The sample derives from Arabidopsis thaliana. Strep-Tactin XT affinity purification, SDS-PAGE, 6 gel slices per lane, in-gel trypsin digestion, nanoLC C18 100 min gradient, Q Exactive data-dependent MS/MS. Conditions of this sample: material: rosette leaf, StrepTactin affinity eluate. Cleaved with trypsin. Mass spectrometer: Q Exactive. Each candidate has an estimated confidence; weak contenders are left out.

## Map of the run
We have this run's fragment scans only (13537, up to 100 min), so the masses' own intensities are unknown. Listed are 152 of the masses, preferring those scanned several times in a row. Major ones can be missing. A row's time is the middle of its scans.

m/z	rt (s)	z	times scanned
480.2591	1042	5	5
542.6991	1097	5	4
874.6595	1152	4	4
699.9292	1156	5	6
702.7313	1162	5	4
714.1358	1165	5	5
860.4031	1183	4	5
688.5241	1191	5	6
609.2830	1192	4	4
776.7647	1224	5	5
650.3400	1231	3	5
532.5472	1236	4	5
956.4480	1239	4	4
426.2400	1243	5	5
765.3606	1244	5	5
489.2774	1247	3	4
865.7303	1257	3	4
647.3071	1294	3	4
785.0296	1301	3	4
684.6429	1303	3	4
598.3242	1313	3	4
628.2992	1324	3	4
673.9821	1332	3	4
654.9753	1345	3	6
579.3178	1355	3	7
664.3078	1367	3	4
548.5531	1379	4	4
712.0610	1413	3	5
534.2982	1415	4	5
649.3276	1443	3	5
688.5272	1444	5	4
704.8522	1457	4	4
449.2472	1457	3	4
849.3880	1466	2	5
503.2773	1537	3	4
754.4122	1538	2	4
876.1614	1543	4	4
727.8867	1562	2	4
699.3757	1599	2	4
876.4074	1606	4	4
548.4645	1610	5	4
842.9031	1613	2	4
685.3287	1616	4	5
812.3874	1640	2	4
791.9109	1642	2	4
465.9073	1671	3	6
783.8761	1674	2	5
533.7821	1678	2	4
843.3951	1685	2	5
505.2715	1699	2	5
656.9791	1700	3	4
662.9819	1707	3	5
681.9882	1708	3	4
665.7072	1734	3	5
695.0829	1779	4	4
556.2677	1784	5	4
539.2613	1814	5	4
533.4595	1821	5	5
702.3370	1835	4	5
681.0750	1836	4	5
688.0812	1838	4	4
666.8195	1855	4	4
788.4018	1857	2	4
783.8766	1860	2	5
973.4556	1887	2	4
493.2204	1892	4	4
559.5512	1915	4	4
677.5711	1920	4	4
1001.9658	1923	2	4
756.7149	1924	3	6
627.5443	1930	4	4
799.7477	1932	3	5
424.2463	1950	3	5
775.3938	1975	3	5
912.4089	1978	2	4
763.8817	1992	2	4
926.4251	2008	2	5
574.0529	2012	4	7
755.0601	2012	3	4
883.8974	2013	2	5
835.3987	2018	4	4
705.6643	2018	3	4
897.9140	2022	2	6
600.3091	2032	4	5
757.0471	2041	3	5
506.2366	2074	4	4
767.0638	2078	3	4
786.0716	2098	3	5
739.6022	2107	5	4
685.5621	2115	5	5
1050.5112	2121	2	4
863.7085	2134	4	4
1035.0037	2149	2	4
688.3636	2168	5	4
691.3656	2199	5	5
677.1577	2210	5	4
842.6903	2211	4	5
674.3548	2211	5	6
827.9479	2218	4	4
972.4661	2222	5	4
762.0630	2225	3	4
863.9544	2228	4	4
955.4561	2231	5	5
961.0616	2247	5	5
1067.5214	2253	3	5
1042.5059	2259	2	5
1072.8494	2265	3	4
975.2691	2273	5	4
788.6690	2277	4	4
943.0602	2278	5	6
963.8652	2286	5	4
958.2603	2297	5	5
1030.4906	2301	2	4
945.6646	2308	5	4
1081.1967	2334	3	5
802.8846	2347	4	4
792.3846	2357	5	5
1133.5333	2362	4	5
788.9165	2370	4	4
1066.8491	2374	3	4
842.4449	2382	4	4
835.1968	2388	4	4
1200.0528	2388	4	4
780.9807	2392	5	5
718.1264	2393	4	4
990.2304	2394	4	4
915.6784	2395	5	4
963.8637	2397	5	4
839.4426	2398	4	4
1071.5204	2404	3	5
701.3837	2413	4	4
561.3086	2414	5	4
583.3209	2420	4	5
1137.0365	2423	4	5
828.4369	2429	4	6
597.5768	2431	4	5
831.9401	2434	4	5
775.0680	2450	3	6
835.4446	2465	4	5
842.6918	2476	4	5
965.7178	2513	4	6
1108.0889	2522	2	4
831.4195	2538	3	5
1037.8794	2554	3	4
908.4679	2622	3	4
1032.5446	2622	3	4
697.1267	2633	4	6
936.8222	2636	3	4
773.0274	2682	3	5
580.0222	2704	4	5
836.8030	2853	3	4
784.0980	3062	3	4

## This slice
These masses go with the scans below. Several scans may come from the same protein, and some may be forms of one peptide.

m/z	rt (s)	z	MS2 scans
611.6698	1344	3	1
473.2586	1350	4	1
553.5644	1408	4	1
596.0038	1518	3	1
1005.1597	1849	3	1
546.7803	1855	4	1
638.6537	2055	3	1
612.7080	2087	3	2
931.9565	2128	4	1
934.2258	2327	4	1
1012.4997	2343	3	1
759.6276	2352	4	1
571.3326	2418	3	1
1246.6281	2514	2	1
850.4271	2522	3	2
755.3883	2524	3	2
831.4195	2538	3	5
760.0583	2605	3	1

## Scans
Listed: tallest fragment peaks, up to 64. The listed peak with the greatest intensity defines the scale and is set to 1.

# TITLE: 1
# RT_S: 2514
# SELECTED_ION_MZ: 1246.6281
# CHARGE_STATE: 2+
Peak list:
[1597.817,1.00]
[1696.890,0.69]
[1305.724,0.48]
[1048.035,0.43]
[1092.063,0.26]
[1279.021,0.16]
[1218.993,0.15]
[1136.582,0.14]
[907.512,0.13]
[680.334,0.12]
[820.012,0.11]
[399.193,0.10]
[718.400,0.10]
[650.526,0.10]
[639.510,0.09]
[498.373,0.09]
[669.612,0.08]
Annotation:
680.334 → y5
1305.724 → y11
1597.817 → y13 +EY
1696.890 → y14 +V
1048.035 → y18^2
Best candidate: YFSPTEAVEYGIIDKVVYNER
How sure: highly likely, 90%

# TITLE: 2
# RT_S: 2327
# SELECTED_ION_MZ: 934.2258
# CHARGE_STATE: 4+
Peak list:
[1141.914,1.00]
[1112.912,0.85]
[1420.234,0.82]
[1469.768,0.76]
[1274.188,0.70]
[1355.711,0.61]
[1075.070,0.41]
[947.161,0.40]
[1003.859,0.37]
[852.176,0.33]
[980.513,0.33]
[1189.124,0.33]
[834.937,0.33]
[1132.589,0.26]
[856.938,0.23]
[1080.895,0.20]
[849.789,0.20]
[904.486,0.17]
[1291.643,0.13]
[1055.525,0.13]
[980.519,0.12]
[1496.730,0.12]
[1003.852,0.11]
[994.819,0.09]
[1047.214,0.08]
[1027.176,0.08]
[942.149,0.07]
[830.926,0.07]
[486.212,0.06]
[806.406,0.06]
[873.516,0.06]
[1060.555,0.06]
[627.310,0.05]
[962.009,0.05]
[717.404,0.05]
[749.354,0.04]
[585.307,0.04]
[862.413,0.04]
Annotation:
717.404 → y7
873.516 → y8 +R
1075.070 → y19^2
1132.589 → y20^2 +D
1189.124 → y21^2 +I
1274.188 → y23^2 +GI
849.789 → y23^3
1355.711 → y24^2 +Y
1420.234 → y25^2 +E
947.161 → y25^3
1469.768 → y26^2 +V
1003.859 → y27^3 +A
1112.912 → y30^3 +PTE
834.937 → y30^4
1141.914 → y31^3 +S
Best candidate: YFSPTEAVEYGIIDKVVYNERGSQDRGVVSDLK
How sure: highly likely, 90%

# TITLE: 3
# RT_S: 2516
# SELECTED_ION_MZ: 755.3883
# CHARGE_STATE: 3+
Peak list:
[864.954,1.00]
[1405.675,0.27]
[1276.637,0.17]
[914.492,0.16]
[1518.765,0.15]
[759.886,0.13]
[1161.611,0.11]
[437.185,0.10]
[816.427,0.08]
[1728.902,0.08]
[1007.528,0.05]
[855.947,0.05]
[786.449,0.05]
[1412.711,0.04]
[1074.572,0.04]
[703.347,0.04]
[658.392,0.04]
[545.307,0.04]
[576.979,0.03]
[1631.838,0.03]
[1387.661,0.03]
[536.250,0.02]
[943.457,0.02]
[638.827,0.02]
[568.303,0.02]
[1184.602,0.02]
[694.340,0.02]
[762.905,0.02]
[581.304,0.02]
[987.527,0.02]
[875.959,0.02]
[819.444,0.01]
Annotation:
545.307 → y5
658.392 → y6 +I
786.449 → y7 +Q
1074.572 → y9 +C[Carbamidomethyl]K
1161.611 → y10 +S
581.304 → y10^2
1276.637 → y11 +D
638.827 → y11^2
1405.675 → y12 +E
703.347 → y12^2
1518.765 → y13 +I
759.886 → y13^2
1631.838 → y14 +L
816.427 → y14^2
1728.902 → y15 +P
864.954 → y15^2
914.492 → y16^2 +V
1007.528 → y17^2 +W
437.185 → b3 +SYW
536.250 → b4 +V
1387.661 → y12-H2O
694.340 → y12-H2O^2
855.947 → y15-H2O^2
568.303 → int PLIED
Best candidate: SYWVPLIEDSC[Carbamidomethyl]KQILDAAR
How sure: almost certain, 99%

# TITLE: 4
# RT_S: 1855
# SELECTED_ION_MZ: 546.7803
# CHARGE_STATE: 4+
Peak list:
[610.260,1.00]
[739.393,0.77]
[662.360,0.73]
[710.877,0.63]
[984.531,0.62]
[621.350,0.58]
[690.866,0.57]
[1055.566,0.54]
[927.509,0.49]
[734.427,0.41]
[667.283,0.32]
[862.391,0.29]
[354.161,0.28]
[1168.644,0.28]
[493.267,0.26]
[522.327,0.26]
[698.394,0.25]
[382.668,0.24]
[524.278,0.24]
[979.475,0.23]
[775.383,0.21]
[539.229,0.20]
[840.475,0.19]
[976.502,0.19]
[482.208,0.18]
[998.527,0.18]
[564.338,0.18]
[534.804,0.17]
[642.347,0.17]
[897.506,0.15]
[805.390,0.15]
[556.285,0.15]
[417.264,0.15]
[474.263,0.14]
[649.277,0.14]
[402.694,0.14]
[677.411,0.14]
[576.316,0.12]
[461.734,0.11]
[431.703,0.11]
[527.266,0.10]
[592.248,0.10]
Annotation:
621.350 → y4
734.427 → y5 +L
897.506 → y6 +Y
984.531 → y7 +S
1055.566 → y8 +A
1168.644 → y9 +L
642.347 → y10^2 +D
690.866 → y11^2 +P
739.393 → y12^2 +P
493.267 → y12^3
482.208 → b5
610.260 → b6 +Q
354.161 → b7^2 +P
576.316 → y9-NH3^2
976.502 → y16-NH3^2
592.248 → b6-H2O
Best candidate: GSAHEQPPPDLASYLFK[Carbamidomethyl]NR
How sure: about even, 55%

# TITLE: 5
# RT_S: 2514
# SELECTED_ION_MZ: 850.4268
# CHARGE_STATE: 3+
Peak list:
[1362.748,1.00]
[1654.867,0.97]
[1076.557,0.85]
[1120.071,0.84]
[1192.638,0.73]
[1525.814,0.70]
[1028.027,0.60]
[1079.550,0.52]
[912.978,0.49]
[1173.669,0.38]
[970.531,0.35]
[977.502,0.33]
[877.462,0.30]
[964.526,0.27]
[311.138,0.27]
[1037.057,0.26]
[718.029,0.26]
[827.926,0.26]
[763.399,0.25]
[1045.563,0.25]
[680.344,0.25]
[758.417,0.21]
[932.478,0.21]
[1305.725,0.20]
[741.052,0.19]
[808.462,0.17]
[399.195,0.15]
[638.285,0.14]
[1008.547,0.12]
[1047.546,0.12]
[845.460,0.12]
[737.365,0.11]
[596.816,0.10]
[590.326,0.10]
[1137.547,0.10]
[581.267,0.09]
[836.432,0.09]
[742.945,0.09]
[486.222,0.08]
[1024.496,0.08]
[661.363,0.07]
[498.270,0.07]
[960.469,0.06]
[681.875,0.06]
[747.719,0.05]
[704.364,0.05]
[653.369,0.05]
Annotation:
638.285 → y4
737.365 → y5 +V
836.432 → y6 +V
964.526 → y7 +K
1079.550 → y8 +D
1192.638 → y9 +I
596.816 → y9^2
1305.725 → y10 +I
653.369 → y10^2
1362.748 → y11 +G
681.875 → y11^2
1525.814 → y12 +Y
763.399 → y12^2
1654.867 → y13 +E
827.926 → y13^2
877.462 → y14^2 +V
912.978 → y15^2 +A
977.502 → y16^2 +E
1028.027 → y17^2 +T
1076.557 → y18^2 +P
1120.071 → y19^2 +S
311.138 → b2 +YF
Best candidate: YFSPTEAVEYGIIDKVVYNE[Carbamidomethyl]R
How sure: about even, 50%
Other possibilities: YFSPTEAVEYGIIDK[Carbamidomethyl]VVYNER (less likely, 20%)
The site of the modification is ambiguous.

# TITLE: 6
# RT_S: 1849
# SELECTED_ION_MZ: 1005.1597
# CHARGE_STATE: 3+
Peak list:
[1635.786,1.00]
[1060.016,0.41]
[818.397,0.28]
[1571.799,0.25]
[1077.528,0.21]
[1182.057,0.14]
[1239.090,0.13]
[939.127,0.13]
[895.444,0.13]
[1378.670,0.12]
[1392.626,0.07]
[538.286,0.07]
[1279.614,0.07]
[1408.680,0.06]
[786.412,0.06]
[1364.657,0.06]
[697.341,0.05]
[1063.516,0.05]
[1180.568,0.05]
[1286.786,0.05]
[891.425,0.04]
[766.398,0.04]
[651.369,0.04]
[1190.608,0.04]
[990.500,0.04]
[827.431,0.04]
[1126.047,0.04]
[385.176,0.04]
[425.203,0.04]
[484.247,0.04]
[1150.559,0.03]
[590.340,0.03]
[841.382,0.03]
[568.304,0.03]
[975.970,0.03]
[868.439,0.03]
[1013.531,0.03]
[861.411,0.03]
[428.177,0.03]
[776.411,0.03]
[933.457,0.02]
Annotation:
590.340 → y5
776.411 → y7 +AD
891.425 → y8 +D
990.500 → y9 +V
1077.528 → y10 +S
1190.608 → y11 +I
1364.657 → y13 +SS
1635.786 → y16 +PSS
818.397 → y16^2
975.970 → y19^2 +SEV
1060.016 → y21^2 +PA
1182.057 → y23^2 +DE
939.127 → y27^3
425.203 → b4
538.286 → b5 +I
651.369 → b6 +L
766.398 → b7 +D
895.444 → b8 +E
1063.516 → b10 +PA
1150.559 → b11 +S
1279.614 → b12 +E
1378.670 → b13 +V
1013.531 → y10-CH4SO
1571.799 → y16-CH4SO
697.341 → int PEILDE
Best candidate: PTPEILDEPASEVPSSSSISVDADKM[Oxidation]APK
How sure: almost certain, 99%

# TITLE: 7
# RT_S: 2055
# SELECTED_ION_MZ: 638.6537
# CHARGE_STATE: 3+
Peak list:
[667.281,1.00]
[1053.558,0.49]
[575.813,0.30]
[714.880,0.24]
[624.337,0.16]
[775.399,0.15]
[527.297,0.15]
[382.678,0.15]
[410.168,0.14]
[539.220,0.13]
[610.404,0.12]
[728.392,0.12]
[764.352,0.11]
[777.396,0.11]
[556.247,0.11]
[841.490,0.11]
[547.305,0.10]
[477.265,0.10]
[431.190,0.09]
Annotation:
728.392 → y6
841.490 → y7 +L
1053.558 → y9 +PD
575.813 → y10^2 +P
624.337 → y11^2 +P
539.220 → b5
667.281 → b6 +Q
431.190 → b8^2 +PP
Best candidate: [Carbamidomethyl]-GSAHEQPPPDLASYLFK
How sure: less likely, 20%
Other possibilities: GSAHE[Carbamidomethyl]QPPPDLASYLFK (less likely, 10%); GSAH[Carbamidomethyl]EQPPPDLASYLFK (less likely, 5%)
The site of the modification is ambiguous.

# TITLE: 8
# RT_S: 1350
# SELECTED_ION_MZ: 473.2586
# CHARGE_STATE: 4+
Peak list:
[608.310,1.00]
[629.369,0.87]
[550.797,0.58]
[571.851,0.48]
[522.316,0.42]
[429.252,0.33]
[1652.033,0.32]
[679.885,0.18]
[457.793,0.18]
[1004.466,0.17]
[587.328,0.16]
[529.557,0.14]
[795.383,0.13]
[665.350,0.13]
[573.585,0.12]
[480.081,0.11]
Annotation:
457.793 → y7^2
522.316 → y8^2 +E
571.851 → y9^2 +V
629.369 → y10^2 +D
679.885 → y11^2 +T
Best candidate: FQGQATDVEIARK[Carbamidomethyl]EIK
How sure: less likely, 25%
Other possibilities: FQGQATDVEIARKE[Carbamidomethyl]IK (less likely, 10%)
The site of the modification is ambiguous.

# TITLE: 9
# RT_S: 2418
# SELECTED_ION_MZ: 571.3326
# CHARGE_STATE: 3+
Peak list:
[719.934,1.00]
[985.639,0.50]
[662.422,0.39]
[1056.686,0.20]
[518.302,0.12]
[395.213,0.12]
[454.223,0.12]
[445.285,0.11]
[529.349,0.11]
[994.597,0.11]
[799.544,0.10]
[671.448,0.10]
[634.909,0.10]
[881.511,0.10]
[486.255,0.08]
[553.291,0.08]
Annotation:
445.285 → y4
671.448 → y6 +LI
799.544 → y7 +K
985.639 → y9 +SV
1056.686 → y10 +A
662.422 → y13^2 +GPL
719.934 → y14^2 +D
Best candidate: SWDGPLASVKLIIQGK
How sure: highly likely, 90%

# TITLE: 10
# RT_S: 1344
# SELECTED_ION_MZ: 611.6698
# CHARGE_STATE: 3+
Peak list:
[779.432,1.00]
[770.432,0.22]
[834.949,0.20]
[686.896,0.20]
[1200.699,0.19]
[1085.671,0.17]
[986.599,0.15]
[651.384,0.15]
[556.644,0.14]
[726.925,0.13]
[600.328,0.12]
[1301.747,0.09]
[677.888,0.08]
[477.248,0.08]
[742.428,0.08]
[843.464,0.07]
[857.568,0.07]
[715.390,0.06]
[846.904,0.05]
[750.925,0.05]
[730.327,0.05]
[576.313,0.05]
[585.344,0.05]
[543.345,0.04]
Annotation:
857.568 → y7
986.599 → y8 +E
1085.671 → y9 +V
543.345 → y9^2
1200.699 → y10 +D
1301.747 → y11 +T
651.384 → y11^2
686.896 → y12^2 +A
750.925 → y13^2 +Q
779.432 → y14^2 +G
843.464 → y15^2 +Q
677.888 → y12-H2O^2
770.432 → y14-H2O^2
730.327 → b7-H2O
834.949 → b15-H2O^2
Best candidate: FQGQATDVEIARKEIK
How sure: almost certain, 99%

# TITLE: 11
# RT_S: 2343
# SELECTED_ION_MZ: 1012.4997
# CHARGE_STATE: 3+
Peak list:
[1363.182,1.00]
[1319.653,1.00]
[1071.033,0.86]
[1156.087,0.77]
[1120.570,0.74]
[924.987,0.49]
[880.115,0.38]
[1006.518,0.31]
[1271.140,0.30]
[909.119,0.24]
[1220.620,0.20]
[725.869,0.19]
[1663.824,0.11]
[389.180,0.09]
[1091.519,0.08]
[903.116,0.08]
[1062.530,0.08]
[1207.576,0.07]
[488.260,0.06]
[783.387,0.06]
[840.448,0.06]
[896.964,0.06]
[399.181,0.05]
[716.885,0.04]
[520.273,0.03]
Compared with scan 2, the neutral mass is about 698.40 Da lighter. Shifted by that mass, divided by the ion's charge: scan 2's y19^2 to 725.869 (y12^2 here), y20^2 to 783.387 (y13^2 here), y23^2 to 924.987 (y16^2 here), y24^2 to 1006.518 (y17^2 here), y25^2 to 1071.033 (y18^2 here).
Annotation:
725.869 → y12^2
783.387 → y13^2 +D
924.987 → y16^2 +GII
1006.518 → y17^2 +Y
1071.033 → y18^2 +E
1120.570 → y19^2 +V
1156.087 → y20^2 +A
1220.620 → y21^2 +E
1271.140 → y22^2 +T
1319.653 → y23^2 +P
880.115 → y23^3
1363.182 → y24^2 +S
909.119 → y24^3
1062.530 → y18-NH3^2
Best candidate: YFSPTEAVEYGIIDKVVYNERGSQDR
How sure: highly likely, 90%

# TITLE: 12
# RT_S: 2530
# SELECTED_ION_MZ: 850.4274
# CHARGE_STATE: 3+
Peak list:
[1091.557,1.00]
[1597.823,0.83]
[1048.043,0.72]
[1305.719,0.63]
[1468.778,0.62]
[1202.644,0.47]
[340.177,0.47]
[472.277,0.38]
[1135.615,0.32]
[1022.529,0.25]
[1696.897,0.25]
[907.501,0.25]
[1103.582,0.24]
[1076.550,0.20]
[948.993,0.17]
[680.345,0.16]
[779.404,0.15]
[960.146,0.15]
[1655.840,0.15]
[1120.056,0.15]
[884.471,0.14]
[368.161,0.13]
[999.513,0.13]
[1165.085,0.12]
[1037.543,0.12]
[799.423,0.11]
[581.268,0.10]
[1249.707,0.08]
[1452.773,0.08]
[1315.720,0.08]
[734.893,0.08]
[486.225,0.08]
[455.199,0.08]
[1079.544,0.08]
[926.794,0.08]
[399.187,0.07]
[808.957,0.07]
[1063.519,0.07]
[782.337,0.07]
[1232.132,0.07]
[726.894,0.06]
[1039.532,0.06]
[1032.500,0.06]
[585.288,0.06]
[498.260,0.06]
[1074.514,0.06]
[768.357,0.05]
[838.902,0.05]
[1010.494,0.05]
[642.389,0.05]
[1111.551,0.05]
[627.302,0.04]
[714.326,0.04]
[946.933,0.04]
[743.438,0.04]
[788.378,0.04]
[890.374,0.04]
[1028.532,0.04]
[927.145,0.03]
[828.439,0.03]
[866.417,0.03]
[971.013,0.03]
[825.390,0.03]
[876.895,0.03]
Against scan 1, the neutral mass is about 57.02 Da heavier. The peaks in common include that scan's y5, y11, y13, y14 and y18^2.
Annotation:
581.268 → y4
680.345 → y5 +V
779.404 → y6 +V
907.501 → y7 +K
1022.529 → y8 +D
1135.615 → y9 +I
1305.719 → y11 +GI
1468.778 → y12 +Y
734.893 → y12^2
1597.823 → y13 +E
799.423 → y13^2
1696.897 → y14 +V
884.471 → y15^2 +A
948.993 → y16^2 +E
999.513 → y17^2 +T
1048.043 → y18^2 +P
1091.557 → y19^2 +S
1165.085 → y20^2 +F
368.161 → b2 +[Carbamidomethyl]-YF
455.199 → b3 +S
782.337 → b6 +PTE
1039.532 → y18-NH3^2
399.187 → int PTEA
498.260 → int PTEAV
627.302 → int PTEAVE
Best candidate: [Carbamidomethyl]-YFSPTEAVEYGIIDKVVYNER
How sure: highly likely, 85%

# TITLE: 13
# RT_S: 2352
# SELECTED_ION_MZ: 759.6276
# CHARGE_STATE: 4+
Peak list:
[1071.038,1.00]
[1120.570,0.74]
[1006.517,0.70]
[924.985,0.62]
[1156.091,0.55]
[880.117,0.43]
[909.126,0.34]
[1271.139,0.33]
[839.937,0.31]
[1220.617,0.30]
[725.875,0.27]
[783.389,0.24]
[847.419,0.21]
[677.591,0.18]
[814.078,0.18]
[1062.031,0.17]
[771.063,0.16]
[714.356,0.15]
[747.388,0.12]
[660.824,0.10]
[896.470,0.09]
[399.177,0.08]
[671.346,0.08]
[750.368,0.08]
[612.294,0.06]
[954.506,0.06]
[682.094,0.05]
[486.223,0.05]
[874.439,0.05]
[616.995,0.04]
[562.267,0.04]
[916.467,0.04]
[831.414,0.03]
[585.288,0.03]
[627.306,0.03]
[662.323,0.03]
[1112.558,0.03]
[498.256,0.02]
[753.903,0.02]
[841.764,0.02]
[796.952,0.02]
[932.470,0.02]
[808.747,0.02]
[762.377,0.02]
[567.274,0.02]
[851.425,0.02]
Same neutral mass as scan 11, at another charge and at about the same time. Recurring here: that scan's y17^2, y18^2, y19^2, y20^2, y21^2, y22^2, y23^3 and y24^3.
Annotation:
612.294 → y10^2
725.875 → y12^2 +KV
783.389 → y13^2 +D
839.937 → y14^2 +I
896.470 → y15^2 +I
924.985 → y16^2 +G
616.995 → y16^3
1006.517 → y17^2 +Y
671.346 → y17^3
1071.038 → y18^2 +E
714.356 → y18^3
1120.570 → y19^2 +V
747.388 → y19^3
1156.091 → y20^2 +A
771.063 → y20^3
1220.617 → y21^2 +E
814.078 → y21^3
1271.139 → y22^2 +T
880.117 → y23^3 +P
909.126 → y24^3 +S
682.094 → y24^4
831.414 → y14-NH3^2
916.467 → y16-NH3^2
1062.031 → y18-H2O^2
498.256 → int PTEAV
Best candidate: YFSPTEAVEYGIIDKVVYNERGSQDR
How sure: almost certain, 99%

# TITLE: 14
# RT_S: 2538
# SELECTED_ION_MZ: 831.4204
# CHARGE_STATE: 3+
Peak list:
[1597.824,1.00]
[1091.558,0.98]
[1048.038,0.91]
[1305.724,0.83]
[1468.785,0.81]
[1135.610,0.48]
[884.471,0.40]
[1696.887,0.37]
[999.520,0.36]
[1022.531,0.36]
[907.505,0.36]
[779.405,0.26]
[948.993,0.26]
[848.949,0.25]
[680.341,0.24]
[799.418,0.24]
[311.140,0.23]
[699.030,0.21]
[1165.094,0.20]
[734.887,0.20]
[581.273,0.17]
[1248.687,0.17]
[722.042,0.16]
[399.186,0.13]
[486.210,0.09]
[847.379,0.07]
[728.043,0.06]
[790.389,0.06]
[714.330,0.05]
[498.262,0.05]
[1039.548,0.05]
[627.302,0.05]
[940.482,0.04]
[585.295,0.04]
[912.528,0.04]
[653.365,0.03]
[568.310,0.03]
The same neutral mass as scan 1, at another charge and at about the same time. Recurring here: scan 1's y5, y11, y13, y14 and y18^2.
Annotation:
581.273 → y4
680.341 → y5 +V
779.405 → y6 +V
907.505 → y7 +K
1022.531 → y8 +D
1135.610 → y9 +I
568.310 → y9^2
1248.687 → y10 +I
1305.724 → y11 +G
653.365 → y11^2
1468.785 → y12 +Y
734.887 → y12^2
1597.824 → y13 +E
799.418 → y13^2
1696.887 → y14 +V
848.949 → y14^2
884.471 → y15^2 +A
948.993 → y16^2 +E
999.520 → y17^2 +T
1048.038 → y18^2 +P
699.030 → y18^3
1091.558 → y19^2 +S
728.043 → y19^3
1165.094 → y20^2 +F
311.140 → b2 +YF
940.482 → y16-NH3^2
399.186 → int PTEA
498.262 → int PTEAV
627.302 → int PTEAVE
Best candidate: YFSPTEAVEYGIIDKVVYNER
How sure: almost certain, 99%

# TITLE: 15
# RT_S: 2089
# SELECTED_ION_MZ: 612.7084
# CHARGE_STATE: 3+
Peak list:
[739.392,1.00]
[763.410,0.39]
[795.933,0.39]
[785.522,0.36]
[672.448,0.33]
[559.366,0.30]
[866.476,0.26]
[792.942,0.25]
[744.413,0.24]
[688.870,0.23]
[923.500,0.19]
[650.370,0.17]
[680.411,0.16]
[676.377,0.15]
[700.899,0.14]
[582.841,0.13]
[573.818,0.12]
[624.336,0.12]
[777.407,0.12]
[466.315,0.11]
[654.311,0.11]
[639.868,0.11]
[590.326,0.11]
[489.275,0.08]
Annotation:
559.366 → y5
672.448 → y6 +I
785.522 → y7 +L
466.315 → b4
680.411 → b6 +VD
866.476 → b8 +AD
923.500 → b9 +G
582.841 → b11^2 +KL
Best candidate: RLPVVDADGKLIGILTR
How sure: highly likely, 90%

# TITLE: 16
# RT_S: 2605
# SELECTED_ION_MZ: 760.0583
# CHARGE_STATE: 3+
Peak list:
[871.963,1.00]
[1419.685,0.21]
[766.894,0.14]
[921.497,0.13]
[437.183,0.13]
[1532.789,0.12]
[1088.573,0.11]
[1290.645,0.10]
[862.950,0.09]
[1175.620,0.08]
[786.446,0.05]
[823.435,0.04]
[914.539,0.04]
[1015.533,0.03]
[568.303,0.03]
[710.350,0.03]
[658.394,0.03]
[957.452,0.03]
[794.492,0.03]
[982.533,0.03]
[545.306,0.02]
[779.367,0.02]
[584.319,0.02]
Compared with scan 3, this peptide measures about 14.01 Da heavier. Recurring here: that scan's b3, y5, y6 and y7. Shifted by that mass, divided by the ion's charge: scan 3's y9 to 1088.573, y10 to 1175.620, y11 to 1290.645, y12 to 1419.685, y12^2 to 710.350.
Annotation:
545.306 → y5
658.394 → y6 +I
786.446 → y7 +Q
914.539 → y8 +K
1088.573 → y9 +C[Propionamide]
1175.620 → y10 +S
1290.645 → y11 +D
1419.685 → y12 +E
710.350 → y12^2
1532.789 → y13 +I
766.894 → y13^2
823.435 → y14^2 +L
871.963 → y15^2 +P
921.497 → y16^2 +V
437.183 → b3 +SYW
862.950 → y15-H2O^2
568.303 → int PLIED
Best candidate: SYWVPLIEDSC[Propionamide]KQILDAAR
How sure: highly likely, 90%

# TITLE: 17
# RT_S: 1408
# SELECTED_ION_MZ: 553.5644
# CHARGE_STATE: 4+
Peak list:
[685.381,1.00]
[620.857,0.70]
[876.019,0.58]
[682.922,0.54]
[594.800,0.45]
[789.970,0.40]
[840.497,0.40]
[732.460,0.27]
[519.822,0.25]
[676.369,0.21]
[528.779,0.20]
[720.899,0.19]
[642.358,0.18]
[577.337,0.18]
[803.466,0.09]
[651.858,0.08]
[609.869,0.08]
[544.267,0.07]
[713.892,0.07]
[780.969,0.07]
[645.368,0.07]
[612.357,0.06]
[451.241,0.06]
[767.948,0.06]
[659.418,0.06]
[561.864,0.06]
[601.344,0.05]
Relative to scan 10, this peptide measures about 378.24 Da heavier. Moved by the same mass, divided by the ion's charge: that scan's y9^2 to 732.460 (y12^2 here), y11^2 to 840.497 (y14^2 here), y12^2 to 876.019 (y15^2 here).
Annotation:
561.864 → y9^2
682.922 → y11^2 +EI
732.460 → y12^2 +V
789.970 → y13^2 +D
840.497 → y14^2 +T
876.019 → y15^2 +A
780.969 → y13-H2O^2
Best candidate: FQGQATDVEIARKEIKHIK
How sure: highly likely, 90%

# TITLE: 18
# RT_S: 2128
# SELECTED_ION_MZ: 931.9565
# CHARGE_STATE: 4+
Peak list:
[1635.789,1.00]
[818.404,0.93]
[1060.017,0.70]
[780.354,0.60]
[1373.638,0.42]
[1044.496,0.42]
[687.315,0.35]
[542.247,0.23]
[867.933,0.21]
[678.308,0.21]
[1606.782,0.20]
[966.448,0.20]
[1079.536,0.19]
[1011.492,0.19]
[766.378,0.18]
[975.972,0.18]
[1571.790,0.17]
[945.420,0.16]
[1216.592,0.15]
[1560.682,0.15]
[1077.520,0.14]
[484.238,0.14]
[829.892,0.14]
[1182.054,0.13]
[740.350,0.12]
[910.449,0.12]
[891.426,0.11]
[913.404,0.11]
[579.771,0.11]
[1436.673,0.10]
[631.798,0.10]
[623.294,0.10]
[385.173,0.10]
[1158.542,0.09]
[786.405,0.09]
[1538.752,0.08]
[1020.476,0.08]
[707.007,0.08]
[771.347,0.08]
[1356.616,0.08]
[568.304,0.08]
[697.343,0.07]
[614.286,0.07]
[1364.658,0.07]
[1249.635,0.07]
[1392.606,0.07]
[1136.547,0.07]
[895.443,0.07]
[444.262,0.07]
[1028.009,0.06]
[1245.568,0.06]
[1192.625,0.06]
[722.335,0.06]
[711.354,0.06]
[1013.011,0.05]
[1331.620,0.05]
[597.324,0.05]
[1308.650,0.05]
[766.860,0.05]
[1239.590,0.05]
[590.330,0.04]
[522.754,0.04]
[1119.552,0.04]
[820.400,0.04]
Against scan 6, the neutral mass is about 711.34 Da heavier. Shared peaks include scan 6's y8, y10, y13, y16, y16^2, y19^2, y21^2 and y23^2. Shifted by that mass: that scan's b4 to 1136.547 (b11 here), b5 to 1249.635 (b12 here), b8 to 1606.782 (b15 here).
Annotation:
590.330 → y5
891.426 → y8 +DAD
1077.520 → y10 +SV
1364.658 → y13 +SSI
1538.752 → y15 +SS
1635.789 → y16 +P
818.404 → y16^2
867.933 → y17^2 +V
975.972 → y19^2 +SE
1011.492 → y20^2 +A
1060.017 → y21^2 +P
707.007 → y21^3
1182.054 → y23^2 +DE
484.238 → b5
597.324 → b6 +L
910.449 → b9 +DPT
1136.547 → b11 +PE
1249.635 → b12 +I
1606.782 → b15 +LDE
1571.790 → y16-CH4SO
786.405 → y16-CH4SO^2
385.173 → int EPAS
542.247 → int PDTLD
697.343 → int PEILDE
Best candidate: AVPDTLDPTPEILDEPASEVPSSSSISVDADKM[Oxidation]APK
How sure: highly likely, 90%

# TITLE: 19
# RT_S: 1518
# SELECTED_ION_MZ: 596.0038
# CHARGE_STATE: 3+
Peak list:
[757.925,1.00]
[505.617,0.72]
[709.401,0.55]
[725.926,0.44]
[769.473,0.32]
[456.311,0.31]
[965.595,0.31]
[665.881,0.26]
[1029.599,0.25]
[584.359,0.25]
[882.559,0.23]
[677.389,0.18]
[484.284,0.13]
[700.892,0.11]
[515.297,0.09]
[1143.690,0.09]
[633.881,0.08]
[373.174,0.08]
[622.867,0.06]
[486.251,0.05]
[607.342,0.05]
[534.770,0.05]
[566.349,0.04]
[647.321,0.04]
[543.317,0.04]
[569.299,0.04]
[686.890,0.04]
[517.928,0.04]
Annotation:
584.359 → y5
769.473 → y6 +K[Carbamidomethyl]
882.559 → y7 +I
1029.599 → y8 +M[Oxidation]
515.297 → y8^2
665.881 → y11^2 +STI
709.401 → y12^2 +S
757.925 → y13^2 +P
505.617 → y13^3
543.317 → y14^3 +L
965.595 → y8-CH4SO
633.881 → y11-CH4SO^2
700.892 → y12-NH3^2
725.926 → y13-CH4SO^2
373.174 → int PSST
Best candidate: SALPSSTIM[Oxidation]IK[Carbamidomethyl]QPIAR
How sure: about even, 40%

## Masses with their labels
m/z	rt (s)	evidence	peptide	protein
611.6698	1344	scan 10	FQGQATDVEIARKEIK	CLPR4
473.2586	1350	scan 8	FQGQATDVEIARK[Carbamidomethyl]EIK (only a guess)	CLPR4, if the peptide is right
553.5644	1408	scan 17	FQGQATDVEIARKEIKHIK	CLPR4
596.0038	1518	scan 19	SALPSSTIM[Oxidation]IK[Carbamidomethyl]QPIAR (only a guess)	CLPR4, if the peptide is right
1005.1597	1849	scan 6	PTPEILDEPASEVPSSSSISVDADKM[Oxidation]APK	RPS10
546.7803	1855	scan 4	GSAHEQPPPDLASYLFK[Carbamidomethyl]NR (uncertain)	CLPR4, if the peptide is right
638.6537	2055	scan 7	[Carbamidomethyl]-GSAHEQPPPDLASYLFK (only a guess)	CLPR4, if the peptide is right
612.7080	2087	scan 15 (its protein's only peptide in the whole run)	RLPVVDADGKLIGILTR	CBSX2 (rests on one peptide)
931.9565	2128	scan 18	AVPDTLDPTPEILDEPASEVPSSSSISVDADKM[Oxidation]APK	RPS10
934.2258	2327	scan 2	YFSPTEAVEYGIIDKVVYNERGSQDRGVVSDLK	CLPR4
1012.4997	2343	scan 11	YFSPTEAVEYGIIDKVVYNERGSQDR	CLPR4
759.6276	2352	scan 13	YFSPTEAVEYGIIDKVVYNERGSQDR	CLPR4
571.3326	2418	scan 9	SWDGPLASVKLIIQGK	Similarity to ribosomal protein 30S subunit (Q9FLV3)
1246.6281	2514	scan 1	YFSPTEAVEYGIIDKVVYNER	CLPR4
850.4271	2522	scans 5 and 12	[Carbamidomethyl]-YFSPTEAVEYGIIDKVVYNER	CLPR4
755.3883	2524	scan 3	SYWVPLIEDSC[Carbamidomethyl]KQILDAAR	RPS10
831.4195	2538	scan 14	YFSPTEAVEYGIIDKVVYNER	CLPR4
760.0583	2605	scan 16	SYWVPLIEDSC[Propionamide]KQILDAAR	RPS10

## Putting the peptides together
- Scans 1, 2, 10, 11, 12, 13, 14 and 17: 5 peptides of ATP-dependent Clp protease proteolytic subunit-related protein 4, chloroplastic (CLPR4, Q8LB10). These scans cover residues 223-241 and 268-300 of its 305 residues. Scans 4, 5, 7, 8 and 19 may belong here too.
- Scans 3, 6, 16 and 18: 3 peptides of Small ribosomal subunit protein uS10c (RPS10, Q9LK61). These scans cover residues 57-92 and 101-119 of its 191 residues.